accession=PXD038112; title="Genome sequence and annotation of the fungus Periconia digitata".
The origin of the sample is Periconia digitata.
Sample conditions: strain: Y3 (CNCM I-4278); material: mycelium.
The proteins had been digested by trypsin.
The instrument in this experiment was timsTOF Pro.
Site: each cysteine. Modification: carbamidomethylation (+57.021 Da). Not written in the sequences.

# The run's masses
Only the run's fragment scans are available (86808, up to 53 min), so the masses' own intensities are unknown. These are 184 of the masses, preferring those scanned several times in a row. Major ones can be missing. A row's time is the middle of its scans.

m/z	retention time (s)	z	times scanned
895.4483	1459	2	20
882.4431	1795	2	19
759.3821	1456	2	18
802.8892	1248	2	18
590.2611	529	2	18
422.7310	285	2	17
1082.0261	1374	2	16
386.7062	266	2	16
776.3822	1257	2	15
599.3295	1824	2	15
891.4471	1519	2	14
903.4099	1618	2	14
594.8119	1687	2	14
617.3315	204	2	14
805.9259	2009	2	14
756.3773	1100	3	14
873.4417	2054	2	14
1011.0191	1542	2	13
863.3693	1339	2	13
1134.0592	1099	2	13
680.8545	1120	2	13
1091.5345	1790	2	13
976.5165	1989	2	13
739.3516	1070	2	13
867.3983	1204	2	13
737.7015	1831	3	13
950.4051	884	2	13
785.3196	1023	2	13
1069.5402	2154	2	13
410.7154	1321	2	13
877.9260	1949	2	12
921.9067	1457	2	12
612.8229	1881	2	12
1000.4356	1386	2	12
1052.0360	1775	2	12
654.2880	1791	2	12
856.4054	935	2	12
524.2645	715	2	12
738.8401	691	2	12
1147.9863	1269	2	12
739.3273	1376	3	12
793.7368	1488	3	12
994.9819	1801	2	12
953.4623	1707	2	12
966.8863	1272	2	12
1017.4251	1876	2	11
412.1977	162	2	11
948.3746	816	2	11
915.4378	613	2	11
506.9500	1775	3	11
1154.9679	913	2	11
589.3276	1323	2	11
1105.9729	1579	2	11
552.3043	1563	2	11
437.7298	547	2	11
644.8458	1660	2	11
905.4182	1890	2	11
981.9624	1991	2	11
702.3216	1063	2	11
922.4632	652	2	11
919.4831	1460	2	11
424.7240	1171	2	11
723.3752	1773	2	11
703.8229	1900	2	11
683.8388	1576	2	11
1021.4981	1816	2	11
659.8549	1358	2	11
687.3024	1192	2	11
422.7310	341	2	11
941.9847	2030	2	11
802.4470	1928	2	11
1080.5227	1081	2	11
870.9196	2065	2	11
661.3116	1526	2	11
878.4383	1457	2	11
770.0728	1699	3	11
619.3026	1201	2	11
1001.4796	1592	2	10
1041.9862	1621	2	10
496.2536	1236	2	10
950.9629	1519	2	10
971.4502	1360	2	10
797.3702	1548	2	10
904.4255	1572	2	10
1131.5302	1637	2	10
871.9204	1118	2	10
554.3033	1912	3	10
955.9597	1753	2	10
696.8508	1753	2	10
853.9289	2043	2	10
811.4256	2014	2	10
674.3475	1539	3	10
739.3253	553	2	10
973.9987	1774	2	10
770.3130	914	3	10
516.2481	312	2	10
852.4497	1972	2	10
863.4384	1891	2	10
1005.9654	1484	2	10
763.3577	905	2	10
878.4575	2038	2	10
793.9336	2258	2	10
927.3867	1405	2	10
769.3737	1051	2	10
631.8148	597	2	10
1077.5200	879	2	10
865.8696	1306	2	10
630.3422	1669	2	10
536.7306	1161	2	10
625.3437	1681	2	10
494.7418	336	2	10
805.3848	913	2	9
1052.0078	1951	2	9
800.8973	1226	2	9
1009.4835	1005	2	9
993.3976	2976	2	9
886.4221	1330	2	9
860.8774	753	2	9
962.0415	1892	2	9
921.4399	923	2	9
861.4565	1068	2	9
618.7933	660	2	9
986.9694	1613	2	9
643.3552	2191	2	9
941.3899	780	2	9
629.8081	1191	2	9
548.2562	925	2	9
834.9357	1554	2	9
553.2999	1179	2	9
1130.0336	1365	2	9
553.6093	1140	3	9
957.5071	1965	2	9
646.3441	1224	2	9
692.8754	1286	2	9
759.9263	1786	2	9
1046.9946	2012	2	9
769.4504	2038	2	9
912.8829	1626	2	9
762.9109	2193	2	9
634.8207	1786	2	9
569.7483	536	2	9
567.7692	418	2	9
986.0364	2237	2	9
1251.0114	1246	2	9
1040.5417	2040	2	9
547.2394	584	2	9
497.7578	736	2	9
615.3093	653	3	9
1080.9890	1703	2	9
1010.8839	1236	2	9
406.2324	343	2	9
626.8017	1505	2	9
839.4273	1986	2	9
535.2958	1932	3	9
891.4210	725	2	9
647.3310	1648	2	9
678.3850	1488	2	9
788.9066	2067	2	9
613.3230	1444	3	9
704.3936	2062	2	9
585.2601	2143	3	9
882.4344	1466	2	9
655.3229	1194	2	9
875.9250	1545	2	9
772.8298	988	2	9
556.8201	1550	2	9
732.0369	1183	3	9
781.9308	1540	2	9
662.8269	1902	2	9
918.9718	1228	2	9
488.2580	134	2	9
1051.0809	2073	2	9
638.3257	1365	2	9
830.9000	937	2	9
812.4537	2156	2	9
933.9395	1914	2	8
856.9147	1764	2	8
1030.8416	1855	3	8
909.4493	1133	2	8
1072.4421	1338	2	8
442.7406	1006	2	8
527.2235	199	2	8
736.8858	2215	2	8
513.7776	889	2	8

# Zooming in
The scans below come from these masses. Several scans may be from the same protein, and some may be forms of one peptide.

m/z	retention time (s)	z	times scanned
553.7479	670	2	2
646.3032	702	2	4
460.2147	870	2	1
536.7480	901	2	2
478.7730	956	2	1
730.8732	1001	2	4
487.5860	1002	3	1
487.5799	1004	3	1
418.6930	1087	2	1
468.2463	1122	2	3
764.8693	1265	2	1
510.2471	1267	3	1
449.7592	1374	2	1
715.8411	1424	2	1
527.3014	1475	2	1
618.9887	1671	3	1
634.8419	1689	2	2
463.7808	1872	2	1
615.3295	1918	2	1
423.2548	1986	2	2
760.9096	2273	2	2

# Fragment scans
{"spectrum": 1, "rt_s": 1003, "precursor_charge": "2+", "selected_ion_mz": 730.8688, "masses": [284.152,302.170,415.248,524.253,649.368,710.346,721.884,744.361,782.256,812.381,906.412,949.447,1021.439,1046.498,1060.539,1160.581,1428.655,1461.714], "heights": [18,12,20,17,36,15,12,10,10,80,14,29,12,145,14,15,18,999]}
Peptide call: TSLLPHPQADEPR, good
Peaks accounted for: 302.170 -> b3+ | 649.368 -> b6+ | 812.381 -> y7+ | 949.447 -> y8+ | 1046.498 -> y9+ | 1060.539 -> b10+

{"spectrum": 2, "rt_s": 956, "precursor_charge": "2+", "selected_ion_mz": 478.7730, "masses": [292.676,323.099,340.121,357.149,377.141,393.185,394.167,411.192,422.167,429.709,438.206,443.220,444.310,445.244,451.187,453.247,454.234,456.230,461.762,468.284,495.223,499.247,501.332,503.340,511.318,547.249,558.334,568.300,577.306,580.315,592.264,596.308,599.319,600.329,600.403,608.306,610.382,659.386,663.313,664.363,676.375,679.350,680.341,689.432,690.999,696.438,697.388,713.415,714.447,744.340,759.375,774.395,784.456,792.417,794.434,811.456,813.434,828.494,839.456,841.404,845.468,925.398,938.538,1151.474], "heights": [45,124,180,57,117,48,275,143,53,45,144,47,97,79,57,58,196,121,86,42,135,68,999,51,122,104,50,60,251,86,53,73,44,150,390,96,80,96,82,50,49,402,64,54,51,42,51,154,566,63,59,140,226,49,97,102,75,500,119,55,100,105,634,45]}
Peptide call: QNNVGLALK, firm
Peaks accounted for: 340.121 -> b3-NH3+ | 357.149 -> b3+ | 438.206 -> b4-H2O+ | 444.310 -> y4+ | 495.223 -> b5-H2O+ | 501.332 -> y5+ | 600.403 -> y6+ | 608.306 -> b6-H2O+ | 679.350 -> b7-H2O+ | 680.341 -> b7-NH3+ | 714.447 -> y7+ | 792.417 -> b8-H2O+ | 811.456 -> y8-NH3+ | 828.494 -> y8+

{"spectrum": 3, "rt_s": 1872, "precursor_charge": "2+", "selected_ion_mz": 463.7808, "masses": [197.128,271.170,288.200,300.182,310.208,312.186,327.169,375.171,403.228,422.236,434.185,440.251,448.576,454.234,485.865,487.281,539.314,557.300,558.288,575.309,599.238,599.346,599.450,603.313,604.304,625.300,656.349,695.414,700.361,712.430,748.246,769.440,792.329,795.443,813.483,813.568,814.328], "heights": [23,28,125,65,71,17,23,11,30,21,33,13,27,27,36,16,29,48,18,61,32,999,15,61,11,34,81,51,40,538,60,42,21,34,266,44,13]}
Peptide call: LTLPVDIR, firm
Peaks accounted for: 197.128 -> b2-H2O+ | 271.170 -> y2-NH3+ | 288.200 -> y2+ | 300.182 -> y5++ | 310.208 -> b3-H2O+ | 403.228 -> y3+ | 599.346 -> y5+ | 695.414 -> y6-NH3+ | 712.430 -> y6+ | 813.483 -> y7+

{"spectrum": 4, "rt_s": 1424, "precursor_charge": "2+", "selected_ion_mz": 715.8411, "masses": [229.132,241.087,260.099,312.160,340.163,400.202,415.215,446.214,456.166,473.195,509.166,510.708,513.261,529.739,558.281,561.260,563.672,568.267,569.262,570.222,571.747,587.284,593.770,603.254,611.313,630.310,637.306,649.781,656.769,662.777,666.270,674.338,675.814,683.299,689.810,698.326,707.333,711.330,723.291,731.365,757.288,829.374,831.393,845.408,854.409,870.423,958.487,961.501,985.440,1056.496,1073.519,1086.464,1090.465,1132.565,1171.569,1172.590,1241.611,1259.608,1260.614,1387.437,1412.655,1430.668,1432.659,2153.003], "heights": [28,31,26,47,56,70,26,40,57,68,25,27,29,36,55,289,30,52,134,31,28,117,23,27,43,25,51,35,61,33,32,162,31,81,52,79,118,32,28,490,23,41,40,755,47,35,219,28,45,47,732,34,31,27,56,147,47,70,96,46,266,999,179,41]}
Peptide call: GNSVDLNGLDAAER, firm
Peaks accounted for: 241.087 -> b3-H2O+ | 340.163 -> b4-H2O+ | 415.215 -> SVDL internal | 456.166 -> b5-NH3+ | 473.195 -> b5+ | 561.260 -> y5+ | 568.267 -> b6-H2O+ | 569.262 -> b6-NH3+ | 630.310 -> y12++ | 674.338 -> y6+ | 683.299 -> b7-NH3+ | 707.333 -> p-NH3++ | 731.365 -> y7+ | 845.408 -> y8+ | 870.423 -> b9+ | 958.487 -> y9+ | 985.440 -> b10+ | 1056.496 -> b11+ | 1073.519 -> y10+ | 1172.590 -> y11+ | 1241.611 -> y12-H2O+ | 1259.608 -> y12+ | 1260.614 -> y12+ iso1 | 1430.668 -> p+

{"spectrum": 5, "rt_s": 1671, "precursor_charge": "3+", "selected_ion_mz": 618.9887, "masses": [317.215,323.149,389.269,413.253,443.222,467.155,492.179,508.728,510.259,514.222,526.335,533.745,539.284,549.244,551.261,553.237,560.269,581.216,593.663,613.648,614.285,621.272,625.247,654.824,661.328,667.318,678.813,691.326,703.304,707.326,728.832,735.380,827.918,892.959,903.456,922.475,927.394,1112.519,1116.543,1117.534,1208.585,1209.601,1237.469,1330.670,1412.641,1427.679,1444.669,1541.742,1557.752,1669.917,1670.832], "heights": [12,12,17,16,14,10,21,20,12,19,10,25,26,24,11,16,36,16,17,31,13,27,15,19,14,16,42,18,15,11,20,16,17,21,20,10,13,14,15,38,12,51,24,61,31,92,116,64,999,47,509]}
Peptide call: unidentified

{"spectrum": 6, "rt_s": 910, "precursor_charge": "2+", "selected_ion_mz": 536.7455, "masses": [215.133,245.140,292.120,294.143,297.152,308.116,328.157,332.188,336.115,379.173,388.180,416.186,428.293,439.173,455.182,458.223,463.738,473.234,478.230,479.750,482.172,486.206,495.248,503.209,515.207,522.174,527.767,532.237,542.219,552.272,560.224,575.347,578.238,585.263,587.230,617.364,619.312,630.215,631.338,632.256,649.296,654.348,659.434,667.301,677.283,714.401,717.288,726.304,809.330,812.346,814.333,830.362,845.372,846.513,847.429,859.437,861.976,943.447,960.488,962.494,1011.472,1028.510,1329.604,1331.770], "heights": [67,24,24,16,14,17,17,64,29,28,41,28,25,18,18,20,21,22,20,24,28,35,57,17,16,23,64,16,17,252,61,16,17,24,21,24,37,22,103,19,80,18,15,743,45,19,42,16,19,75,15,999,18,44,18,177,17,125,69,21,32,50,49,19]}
Peptide call: ELYDGYANK, firm
Peaks accounted for: 215.133 -> a2+ | 332.188 -> y3+ | 336.115 -> YDG internal | 388.180 -> b3-H2O+ | 478.230 -> y4-NH3+ | 495.248 -> y4+ | 503.209 -> b4-H2O+ | 552.272 -> y5+ | 560.224 -> b5-H2O+ | 578.238 -> b5+ | 649.296 -> y6-H2O+ | 667.301 -> y6+ | 812.346 -> b7+ | 830.362 -> y7+ | 943.447 -> y8+

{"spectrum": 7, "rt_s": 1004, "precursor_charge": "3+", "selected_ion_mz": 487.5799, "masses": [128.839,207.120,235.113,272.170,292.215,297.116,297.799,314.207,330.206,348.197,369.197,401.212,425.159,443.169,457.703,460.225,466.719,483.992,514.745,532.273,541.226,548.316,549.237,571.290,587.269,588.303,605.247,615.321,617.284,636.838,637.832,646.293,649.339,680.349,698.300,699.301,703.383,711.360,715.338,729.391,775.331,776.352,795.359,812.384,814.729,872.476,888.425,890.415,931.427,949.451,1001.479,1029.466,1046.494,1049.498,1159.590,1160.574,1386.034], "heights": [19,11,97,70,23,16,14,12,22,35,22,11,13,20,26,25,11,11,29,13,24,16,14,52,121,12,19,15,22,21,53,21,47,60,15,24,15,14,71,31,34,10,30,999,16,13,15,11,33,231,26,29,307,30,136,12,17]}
Same neutral mass as scan 1, in a different charge state and at about the same time. Shared peaks include that scan's y7+, y8+ and y9+.
Peptide call: TSLLPHPQADEPR, firm
Peaks accounted for: 272.170 -> y2+ | 314.207 -> SLL internal | 401.212 -> y3+ | 460.225 -> PHPQ internal | 466.719 -> y8-NH3++ | 514.745 -> y9-H2O++ | 541.226 -> PQADE internal | 571.290 -> y10-H2O++ | 587.269 -> y5+ | 636.838 -> y11++ | 646.293 -> PHPQAD internal | 680.349 -> y12++ | 698.300 -> y6-NH3+ | 715.338 -> y6+ | 795.359 -> y7-NH3+ | 812.384 -> y7+ | 931.427 -> y8-H2O+ | 949.451 -> y8+ | 1029.466 -> y9-NH3+ | 1046.494 -> y9+ | 1159.590 -> y10+

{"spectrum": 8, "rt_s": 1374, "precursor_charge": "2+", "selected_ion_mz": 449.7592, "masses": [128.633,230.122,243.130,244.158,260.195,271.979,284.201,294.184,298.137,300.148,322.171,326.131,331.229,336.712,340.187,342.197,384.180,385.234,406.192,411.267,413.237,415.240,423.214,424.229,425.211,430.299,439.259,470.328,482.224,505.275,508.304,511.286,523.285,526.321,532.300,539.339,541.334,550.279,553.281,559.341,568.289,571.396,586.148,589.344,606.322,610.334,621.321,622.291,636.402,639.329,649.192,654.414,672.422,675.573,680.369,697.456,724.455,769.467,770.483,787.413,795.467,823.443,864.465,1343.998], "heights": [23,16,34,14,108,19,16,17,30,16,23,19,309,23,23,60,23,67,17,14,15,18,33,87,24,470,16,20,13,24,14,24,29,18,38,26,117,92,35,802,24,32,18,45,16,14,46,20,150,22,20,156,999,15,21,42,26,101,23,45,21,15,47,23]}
Peptide call: EPLEVALK, firm
Peaks accounted for: 243.130 -> LE internal | 260.195 -> y2+ | 322.171 -> b3-H2O+ | 331.229 -> y3+ | 336.712 -> y6++ | 340.187 -> b3+ | 342.197 -> LEV internal | 385.234 -> y7++ | 413.237 -> LEVA internal | 430.299 -> y4+ | 541.334 -> y5-H2O+ | 550.279 -> b5-H2O+ | 559.341 -> y5+ | 568.289 -> b5+ | 621.321 -> b6-H2O+ | 639.329 -> b6+ | 654.414 -> y6-H2O+ | 672.422 -> y6+ | 769.467 -> y7+

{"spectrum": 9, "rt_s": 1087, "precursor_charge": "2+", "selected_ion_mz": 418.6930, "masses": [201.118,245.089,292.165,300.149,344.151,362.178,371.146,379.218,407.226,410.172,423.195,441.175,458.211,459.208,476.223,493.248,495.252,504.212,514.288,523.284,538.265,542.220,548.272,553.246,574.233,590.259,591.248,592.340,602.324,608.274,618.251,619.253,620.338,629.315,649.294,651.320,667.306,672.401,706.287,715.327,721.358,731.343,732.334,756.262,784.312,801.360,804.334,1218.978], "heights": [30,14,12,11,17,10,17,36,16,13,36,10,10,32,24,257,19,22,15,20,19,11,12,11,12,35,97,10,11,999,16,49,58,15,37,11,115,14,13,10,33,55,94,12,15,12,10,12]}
Peptide call: DLDNFGR, tentative
Peaks accounted for: 344.151 -> b3+ | 362.178 -> y3-NH3+ | 476.223 -> y4-NH3+ | 493.248 -> y4+ | 590.259 -> y5-H2O+ | 591.248 -> y5-NH3+ | 608.274 -> y5+ | 721.358 -> y6+

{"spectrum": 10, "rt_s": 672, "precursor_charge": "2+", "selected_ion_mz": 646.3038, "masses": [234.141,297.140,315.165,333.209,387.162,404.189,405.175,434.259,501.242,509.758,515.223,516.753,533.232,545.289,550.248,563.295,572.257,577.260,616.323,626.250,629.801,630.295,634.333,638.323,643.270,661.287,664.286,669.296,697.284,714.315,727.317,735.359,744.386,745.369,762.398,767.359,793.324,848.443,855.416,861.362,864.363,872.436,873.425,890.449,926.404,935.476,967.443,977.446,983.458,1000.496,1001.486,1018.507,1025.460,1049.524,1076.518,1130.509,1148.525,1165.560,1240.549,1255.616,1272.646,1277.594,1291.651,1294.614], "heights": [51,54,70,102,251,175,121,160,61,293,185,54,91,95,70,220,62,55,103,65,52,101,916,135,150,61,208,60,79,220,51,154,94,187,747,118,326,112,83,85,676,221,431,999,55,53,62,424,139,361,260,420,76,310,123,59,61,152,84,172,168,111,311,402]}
Peptide call: NTVIAESGDTER, firm
Peaks accounted for: 315.165 -> b3+ | 577.260 -> y5+ | 664.286 -> y6+ | 793.324 -> y7+ | 864.363 -> y8+ | 977.446 -> y9+ | 1076.518 -> y10+

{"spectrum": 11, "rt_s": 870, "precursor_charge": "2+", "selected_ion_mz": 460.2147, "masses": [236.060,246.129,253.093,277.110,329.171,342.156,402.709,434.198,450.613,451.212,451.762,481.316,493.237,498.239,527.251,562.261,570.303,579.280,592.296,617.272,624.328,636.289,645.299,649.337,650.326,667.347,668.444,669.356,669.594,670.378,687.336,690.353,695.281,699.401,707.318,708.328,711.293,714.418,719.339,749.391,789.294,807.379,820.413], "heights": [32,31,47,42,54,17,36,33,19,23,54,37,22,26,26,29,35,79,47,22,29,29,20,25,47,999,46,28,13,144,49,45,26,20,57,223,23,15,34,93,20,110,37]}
Peptide call: no reliable match

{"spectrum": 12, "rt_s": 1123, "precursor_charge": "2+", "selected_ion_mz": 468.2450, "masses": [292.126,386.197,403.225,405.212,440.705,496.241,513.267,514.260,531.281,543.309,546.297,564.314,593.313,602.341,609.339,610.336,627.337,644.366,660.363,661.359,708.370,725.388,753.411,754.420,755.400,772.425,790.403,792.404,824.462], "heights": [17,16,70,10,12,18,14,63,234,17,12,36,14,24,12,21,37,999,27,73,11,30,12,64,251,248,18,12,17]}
Peptide call: YQLQLDR, good
Peaks accounted for: 292.126 -> b2+ | 386.197 -> y3-NH3+ | 403.225 -> y3+ | 405.212 -> b3+ | 513.267 -> y4-H2O+ | 514.260 -> y4-NH3+ | 531.281 -> y4+ | 627.337 -> y5-NH3+ | 644.366 -> y5+ | 754.420 -> y6-H2O+ | 755.400 -> y6-NH3+ | 772.425 -> y6+

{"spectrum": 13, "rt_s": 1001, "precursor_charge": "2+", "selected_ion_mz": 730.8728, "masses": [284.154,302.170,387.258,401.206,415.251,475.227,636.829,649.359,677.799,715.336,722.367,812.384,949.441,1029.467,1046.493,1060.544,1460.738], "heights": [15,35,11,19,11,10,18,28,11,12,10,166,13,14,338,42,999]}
Same precursor as scan 1 and at about the same time. Recurring here: that scan's b3+, b6+, b10+, y7+, y8+ and y9+.
Peptide call: TSLLPHPQADEPR, firm
Peaks accounted for: 284.154 -> b3-H2O+ | 302.170 -> b3+ | 387.258 -> a4+ | 401.206 -> y3+ | 415.251 -> b4+ | 475.227 -> y8++ | 636.829 -> y11++ | 649.359 -> b6+ | 715.336 -> y6+ | 722.367 -> p-NH3++ | 812.384 -> y7+ | 949.441 -> y8+ | 1029.467 -> y9-NH3+ | 1046.493 -> y9+ | 1060.544 -> b10+ | 1460.738 -> p+

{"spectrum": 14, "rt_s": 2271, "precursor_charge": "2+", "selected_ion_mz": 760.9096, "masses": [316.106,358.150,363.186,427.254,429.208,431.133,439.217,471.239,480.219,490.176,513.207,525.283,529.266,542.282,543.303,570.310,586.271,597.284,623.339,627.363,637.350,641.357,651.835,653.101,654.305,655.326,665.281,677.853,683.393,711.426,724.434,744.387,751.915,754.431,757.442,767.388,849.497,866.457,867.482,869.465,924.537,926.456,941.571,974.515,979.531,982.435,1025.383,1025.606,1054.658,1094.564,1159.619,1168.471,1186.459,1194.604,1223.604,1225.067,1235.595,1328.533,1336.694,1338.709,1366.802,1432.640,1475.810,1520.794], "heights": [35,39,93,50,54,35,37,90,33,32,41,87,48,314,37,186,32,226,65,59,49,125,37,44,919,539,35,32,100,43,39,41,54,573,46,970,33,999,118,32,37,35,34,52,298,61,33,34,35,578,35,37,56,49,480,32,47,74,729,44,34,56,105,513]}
Peptide call: AIIEDLVLGYASEK, firm
Peaks accounted for: 363.186 -> y3+ | 427.254 -> b4+ | 471.239 -> IIED internal | 542.282 -> b5+ | 597.284 -> y5+ | 637.350 -> b6-H2O+ | 654.305 -> y6+ | 754.431 -> b7+ | 767.388 -> y7+ | 849.497 -> b8-H2O+ | 866.457 -> y8+ | 924.537 -> b9+ | 979.531 -> y9+ | 1094.564 -> y10+ | 1223.604 -> y11+ | 1336.694 -> y12+

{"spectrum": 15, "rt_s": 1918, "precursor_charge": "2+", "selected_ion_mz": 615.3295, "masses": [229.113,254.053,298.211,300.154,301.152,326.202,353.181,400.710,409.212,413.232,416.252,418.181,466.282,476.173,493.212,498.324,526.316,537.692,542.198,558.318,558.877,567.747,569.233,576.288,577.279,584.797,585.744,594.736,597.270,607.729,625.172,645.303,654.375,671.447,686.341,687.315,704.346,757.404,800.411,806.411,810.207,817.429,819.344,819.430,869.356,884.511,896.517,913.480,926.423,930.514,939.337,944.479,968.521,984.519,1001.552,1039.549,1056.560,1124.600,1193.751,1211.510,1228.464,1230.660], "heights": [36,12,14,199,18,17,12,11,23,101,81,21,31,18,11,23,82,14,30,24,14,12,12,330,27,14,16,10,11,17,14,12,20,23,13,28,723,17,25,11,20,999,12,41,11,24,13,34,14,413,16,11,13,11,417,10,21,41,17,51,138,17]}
Peptide call: DLALLQCQIR, firm
Peaks accounted for: 229.113 -> b2+ | 298.211 -> LAL internal | 300.154 -> b3+ | 400.710 -> y6-NH3++ | 409.212 -> y6++ | 413.232 -> b4+ | 416.252 -> y3+ | 498.324 -> a5+ | 526.316 -> b5+ | 576.288 -> y4+ | 654.375 -> b6+ | 687.315 -> y5-NH3+ | 704.346 -> y5+ | 800.411 -> y6-NH3+ | 817.429 -> y6+ | 913.480 -> y7-NH3+ | 930.514 -> y7+ | 984.519 -> y8-NH3+ | 1001.552 -> y8+

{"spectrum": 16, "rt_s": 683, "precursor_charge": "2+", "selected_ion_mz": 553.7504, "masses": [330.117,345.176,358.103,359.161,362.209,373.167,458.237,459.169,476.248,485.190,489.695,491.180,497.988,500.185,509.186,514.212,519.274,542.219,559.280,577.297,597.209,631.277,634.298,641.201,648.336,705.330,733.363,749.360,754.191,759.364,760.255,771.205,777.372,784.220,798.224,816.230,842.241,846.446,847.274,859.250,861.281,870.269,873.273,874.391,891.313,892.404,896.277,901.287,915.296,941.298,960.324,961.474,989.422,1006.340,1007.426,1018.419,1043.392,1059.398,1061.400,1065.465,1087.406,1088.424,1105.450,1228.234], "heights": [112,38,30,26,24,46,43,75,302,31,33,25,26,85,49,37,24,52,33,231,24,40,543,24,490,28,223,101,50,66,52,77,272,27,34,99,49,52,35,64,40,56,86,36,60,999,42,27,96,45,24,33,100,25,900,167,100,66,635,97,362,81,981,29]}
Peptide call: VDDEATPTMK, firm
Peaks accounted for: 458.237 -> y4-H2O+ | 459.169 -> b4+ | 476.248 -> y4+ | 559.280 -> y5-H2O+ | 577.297 -> y5+ | 648.336 -> y6+ | 759.364 -> y7-H2O+ | 777.372 -> y7+ | 874.391 -> y8-H2O+ | 892.404 -> y8+ | 989.422 -> y9-H2O+ | 1007.426 -> y9+

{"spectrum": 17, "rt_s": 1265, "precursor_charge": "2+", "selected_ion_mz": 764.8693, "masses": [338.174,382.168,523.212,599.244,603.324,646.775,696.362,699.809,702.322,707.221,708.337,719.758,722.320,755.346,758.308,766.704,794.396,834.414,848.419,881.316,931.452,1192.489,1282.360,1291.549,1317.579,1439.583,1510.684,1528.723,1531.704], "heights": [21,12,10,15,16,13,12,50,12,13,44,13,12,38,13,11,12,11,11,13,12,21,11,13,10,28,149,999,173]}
Peptide call: LPDGSQHIIDDYR, good
Peaks accounted for: 699.809 -> y12-NH3++ | 708.337 -> y12++ | 794.396 -> y6+ | 848.419 -> b8+ | 931.452 -> y7+

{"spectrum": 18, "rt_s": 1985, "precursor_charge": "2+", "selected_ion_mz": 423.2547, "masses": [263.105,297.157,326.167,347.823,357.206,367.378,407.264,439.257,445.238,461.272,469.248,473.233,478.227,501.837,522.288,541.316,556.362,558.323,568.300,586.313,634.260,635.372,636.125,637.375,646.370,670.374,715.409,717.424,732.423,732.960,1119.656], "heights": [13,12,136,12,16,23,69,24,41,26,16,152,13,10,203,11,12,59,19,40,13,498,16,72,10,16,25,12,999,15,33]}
Peptide call: IPLDFLK, firm
Peaks accounted for: 326.167 -> PLD internal | 407.264 -> y3+ | 439.257 -> b4+ | 473.233 -> PLDF internal | 522.288 -> y4+ | 558.323 -> a5+ | 568.300 -> b5-H2O+ | 586.313 -> b5+ | 635.372 -> y5+ | 715.409 -> y6-NH3+ | 732.423 -> y6+

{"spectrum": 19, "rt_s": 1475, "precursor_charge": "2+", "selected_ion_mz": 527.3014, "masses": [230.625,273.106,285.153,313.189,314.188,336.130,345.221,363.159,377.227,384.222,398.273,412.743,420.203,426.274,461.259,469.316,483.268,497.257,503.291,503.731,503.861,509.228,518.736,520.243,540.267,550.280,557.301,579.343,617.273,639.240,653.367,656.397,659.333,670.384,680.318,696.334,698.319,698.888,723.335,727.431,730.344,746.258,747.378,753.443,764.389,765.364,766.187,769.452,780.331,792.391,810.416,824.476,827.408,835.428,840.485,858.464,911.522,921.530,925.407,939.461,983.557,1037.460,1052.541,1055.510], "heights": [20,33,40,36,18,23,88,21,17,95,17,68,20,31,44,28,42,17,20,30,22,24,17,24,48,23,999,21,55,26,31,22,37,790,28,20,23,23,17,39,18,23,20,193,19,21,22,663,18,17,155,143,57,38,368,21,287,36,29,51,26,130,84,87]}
Peptide call: AAAAVLPDGLR, firm
Peaks accounted for: 285.153 -> b4+ | 345.221 -> y3+ | 384.222 -> b5+ | 483.268 -> y10-NH3++ | 540.267 -> y5-NH3+ | 557.301 -> y5+ | 670.384 -> y6+ | 769.452 -> y7+ | 840.485 -> y8+ | 911.522 -> y9+

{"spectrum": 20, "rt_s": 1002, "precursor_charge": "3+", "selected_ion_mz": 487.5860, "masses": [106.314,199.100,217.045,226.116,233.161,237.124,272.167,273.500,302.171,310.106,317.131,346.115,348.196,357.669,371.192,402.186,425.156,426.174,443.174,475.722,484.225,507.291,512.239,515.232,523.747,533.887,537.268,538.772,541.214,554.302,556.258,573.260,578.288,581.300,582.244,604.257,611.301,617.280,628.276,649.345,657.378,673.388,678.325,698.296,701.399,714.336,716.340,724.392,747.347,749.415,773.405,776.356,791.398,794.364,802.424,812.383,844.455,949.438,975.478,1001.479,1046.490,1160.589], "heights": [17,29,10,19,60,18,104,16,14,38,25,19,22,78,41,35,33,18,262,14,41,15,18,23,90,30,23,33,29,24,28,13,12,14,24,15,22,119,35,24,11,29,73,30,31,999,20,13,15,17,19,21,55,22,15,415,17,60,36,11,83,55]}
Same neutral mass as scan 13, at another charge and at about the same time. The peaks in common include that scan's b3+, y7+, y8+ and y9+.
Peptide call: TSLLPHPQADEPR, good
Peaks accounted for: 272.167 -> y2+ | 302.171 -> b3+ | 515.232 -> y9-NH3++ | 523.747 -> y9++ | 698.296 -> y6-NH3+ | 794.364 -> y7-H2O+ | 812.383 -> y7+ | 949.438 -> y8+ | 1046.490 -> y9+

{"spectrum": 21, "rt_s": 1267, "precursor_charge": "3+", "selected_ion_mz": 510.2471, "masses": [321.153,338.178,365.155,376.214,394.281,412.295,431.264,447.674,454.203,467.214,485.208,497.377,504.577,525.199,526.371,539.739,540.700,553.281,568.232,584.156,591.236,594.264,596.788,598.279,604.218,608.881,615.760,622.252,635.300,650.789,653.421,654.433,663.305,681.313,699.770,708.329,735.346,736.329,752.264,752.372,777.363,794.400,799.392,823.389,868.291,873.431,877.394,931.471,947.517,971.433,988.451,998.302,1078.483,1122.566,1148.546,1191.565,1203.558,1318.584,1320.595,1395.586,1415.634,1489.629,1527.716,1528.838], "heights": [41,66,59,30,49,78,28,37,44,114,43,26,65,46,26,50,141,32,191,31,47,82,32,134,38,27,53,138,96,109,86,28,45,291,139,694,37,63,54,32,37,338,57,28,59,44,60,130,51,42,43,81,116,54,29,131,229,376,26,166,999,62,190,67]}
The same neutral mass as scan 17, at another charge and at about the same time. Shared peaks include scan 17's y6+, y7+ and y12++.
Peptide call: LPDGSQHIIDDYR, firm
Peaks accounted for: 321.153 -> y2-NH3+ | 338.178 -> y2+ | 504.577 -> p-NH3+++ | 568.232 -> y4+ | 598.279 -> b6+ | 622.252 -> PDGSQH internal | 650.789 -> y11-H2O++ | 663.305 -> y5-H2O+ | 681.313 -> y5+ | 708.329 -> y12++ | 735.346 -> b7+ | 777.363 -> y6-NH3+ | 794.400 -> y6+ | 931.471 -> y7+ | 1191.565 -> b11+ | 1203.558 -> y10+ | 1318.584 -> y11+ | 1415.634 -> y12+

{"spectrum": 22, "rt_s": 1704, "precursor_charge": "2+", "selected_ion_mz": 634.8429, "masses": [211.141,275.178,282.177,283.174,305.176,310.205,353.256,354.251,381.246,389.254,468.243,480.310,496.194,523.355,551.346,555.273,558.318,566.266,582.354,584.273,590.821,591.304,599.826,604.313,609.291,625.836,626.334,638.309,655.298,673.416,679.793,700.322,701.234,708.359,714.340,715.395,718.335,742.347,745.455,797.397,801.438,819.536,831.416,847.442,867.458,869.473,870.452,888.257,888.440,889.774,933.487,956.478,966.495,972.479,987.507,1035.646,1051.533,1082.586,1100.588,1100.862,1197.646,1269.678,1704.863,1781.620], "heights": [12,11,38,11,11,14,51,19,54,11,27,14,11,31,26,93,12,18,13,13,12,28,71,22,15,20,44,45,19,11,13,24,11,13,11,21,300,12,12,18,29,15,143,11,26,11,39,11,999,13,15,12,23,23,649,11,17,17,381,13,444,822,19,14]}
Peptide call: APLVGIYSYASK, firm
Peaks accounted for: 211.141 -> PL internal | 282.177 -> b3+ | 305.176 -> y3+ | 381.246 -> b4+ | 468.243 -> y4+ | 480.310 -> PLVGI internal | 523.355 -> a6+ | 551.346 -> b6+ | 555.273 -> y5+ | 590.821 -> y11-NH3++ | 625.836 -> p-H2O++ | 626.334 -> p-NH3++ | 700.322 -> y6-H2O+ | 718.335 -> y6+ | 801.438 -> b8+ | 831.416 -> y7+ | 888.440 -> y8+ | 987.507 -> y9+ | 1082.586 -> y10-H2O+ | 1100.588 -> y10+ | 1197.646 -> y11+

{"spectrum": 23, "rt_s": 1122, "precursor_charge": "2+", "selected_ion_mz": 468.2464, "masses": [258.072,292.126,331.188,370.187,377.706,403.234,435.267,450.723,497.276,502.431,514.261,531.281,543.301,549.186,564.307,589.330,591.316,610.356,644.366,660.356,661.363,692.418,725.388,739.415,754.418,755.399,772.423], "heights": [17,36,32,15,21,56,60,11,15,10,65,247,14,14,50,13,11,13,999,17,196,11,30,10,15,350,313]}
Same precursor as scan 12 and at about the same time. Recurring here: that scan's b2+, y4+, y5+ and y6+.
Peptide call: YQLQLDR, firm
Peaks accounted for: 292.126 -> b2+ | 377.706 -> y6-H2O++ | 514.261 -> y4-NH3+ | 531.281 -> y4+ | 644.366 -> y5+ | 754.418 -> y6-H2O+ | 755.399 -> y6-NH3+ | 772.423 -> y6+

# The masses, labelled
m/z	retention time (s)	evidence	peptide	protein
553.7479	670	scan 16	VDDEATPTMK	Dolichyl-diphosphooligosaccharide--protein glycosyltransferase subunit STT3 (A0A9W4U9H7)
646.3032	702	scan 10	NTVIAESGDTER	Uncharacterized protein (A0A9W4XQX5)
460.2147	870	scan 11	unlabelled	-
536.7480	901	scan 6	ELYDGYANK	Uncharacterized protein (A0A9W4XQX5)
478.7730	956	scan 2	QNNVGLALK	Uncharacterized protein (A0A9W4XQX5)
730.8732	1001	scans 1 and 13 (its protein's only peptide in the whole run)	TSLLPHPQADEPR	Vacuolar calcium ion transporter (A0A9W4XG88) (rests on one peptide)
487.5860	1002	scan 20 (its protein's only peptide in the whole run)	TSLLPHPQADEPR	Vacuolar calcium ion transporter (A0A9W4XG88) (rests on one peptide)
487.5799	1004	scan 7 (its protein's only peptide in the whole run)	TSLLPHPQADEPR	Vacuolar calcium ion transporter (A0A9W4XG88) (rests on one peptide)
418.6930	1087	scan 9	DLDNFGR (uncertain)	Dolichyl-diphosphooligosaccharide--protein glycosyltransferase subunit STT3 (A0A9W4U9H7), if the peptide is right
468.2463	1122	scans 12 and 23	YQLQLDR	Uncharacterized protein (A0A9W4XQX5)
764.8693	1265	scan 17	LPDGSQHIIDDYR	Dolichyl-diphosphooligosaccharide--protein glycosyltransferase subunit STT3 (A0A9W4U9H7)
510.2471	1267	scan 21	LPDGSQHIIDDYR	Dolichyl-diphosphooligosaccharide--protein glycosyltransferase subunit STT3 (A0A9W4U9H7)
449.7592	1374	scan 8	EPLEVALK	Uncharacterized protein (A0A9W4XQX5)
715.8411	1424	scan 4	GNSVDLNGLDAAER	Uncharacterized protein (A0A9W4XQX5)
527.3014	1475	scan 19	AAAAVLPDGLR	Dolichyl-diphosphooligosaccharide--protein glycosyltransferase subunit STT3 (A0A9W4U9H7)
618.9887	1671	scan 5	unlabelled	-
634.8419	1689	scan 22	APLVGIYSYASK	Dolichyl-diphosphooligosaccharide--protein glycosyltransferase subunit STT3 (A0A9W4U9H7)
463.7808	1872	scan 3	LTLPVDIR	Dolichyl-diphosphooligosaccharide--protein glycosyltransferase subunit STT3 (A0A9W4U9H7)
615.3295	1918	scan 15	DLALLQCQIR	Uncharacterized protein (A0A9W4XQX5)
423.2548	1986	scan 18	IPLDFLK	Uncharacterized protein (A0A9W4XQX5)
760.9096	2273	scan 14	AIIEDLVLGYASEK	Uncharacterized protein (A0A9W4XQX5)

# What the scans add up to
- Scans 2, 4, 6, 8, 10, 12, 14, 15, 18 and 23: 9 peptides of Uncharacterized protein (PDIGIT_LOCUS7292, A0A9W4XQX5). These scans cover residues 116-125, 194-205, 230-236, 280-288, 298-304, 342-355, 502-510, 581-594 and 649-656 of its 837 residues.
- Scans 3, 16, 17, 19, 21 and 22: 5 peptides of Dolichyl-diphosphooligosaccharide--protein glycosyltransferase subunit STT3 (PDIGIT_LOCUS5135, A0A9W4U9H7). These scans cover residues 110-117, 455-465, 469-480, 517-529 and 648-657 of its 750 residues. Scan 9 may belong here too.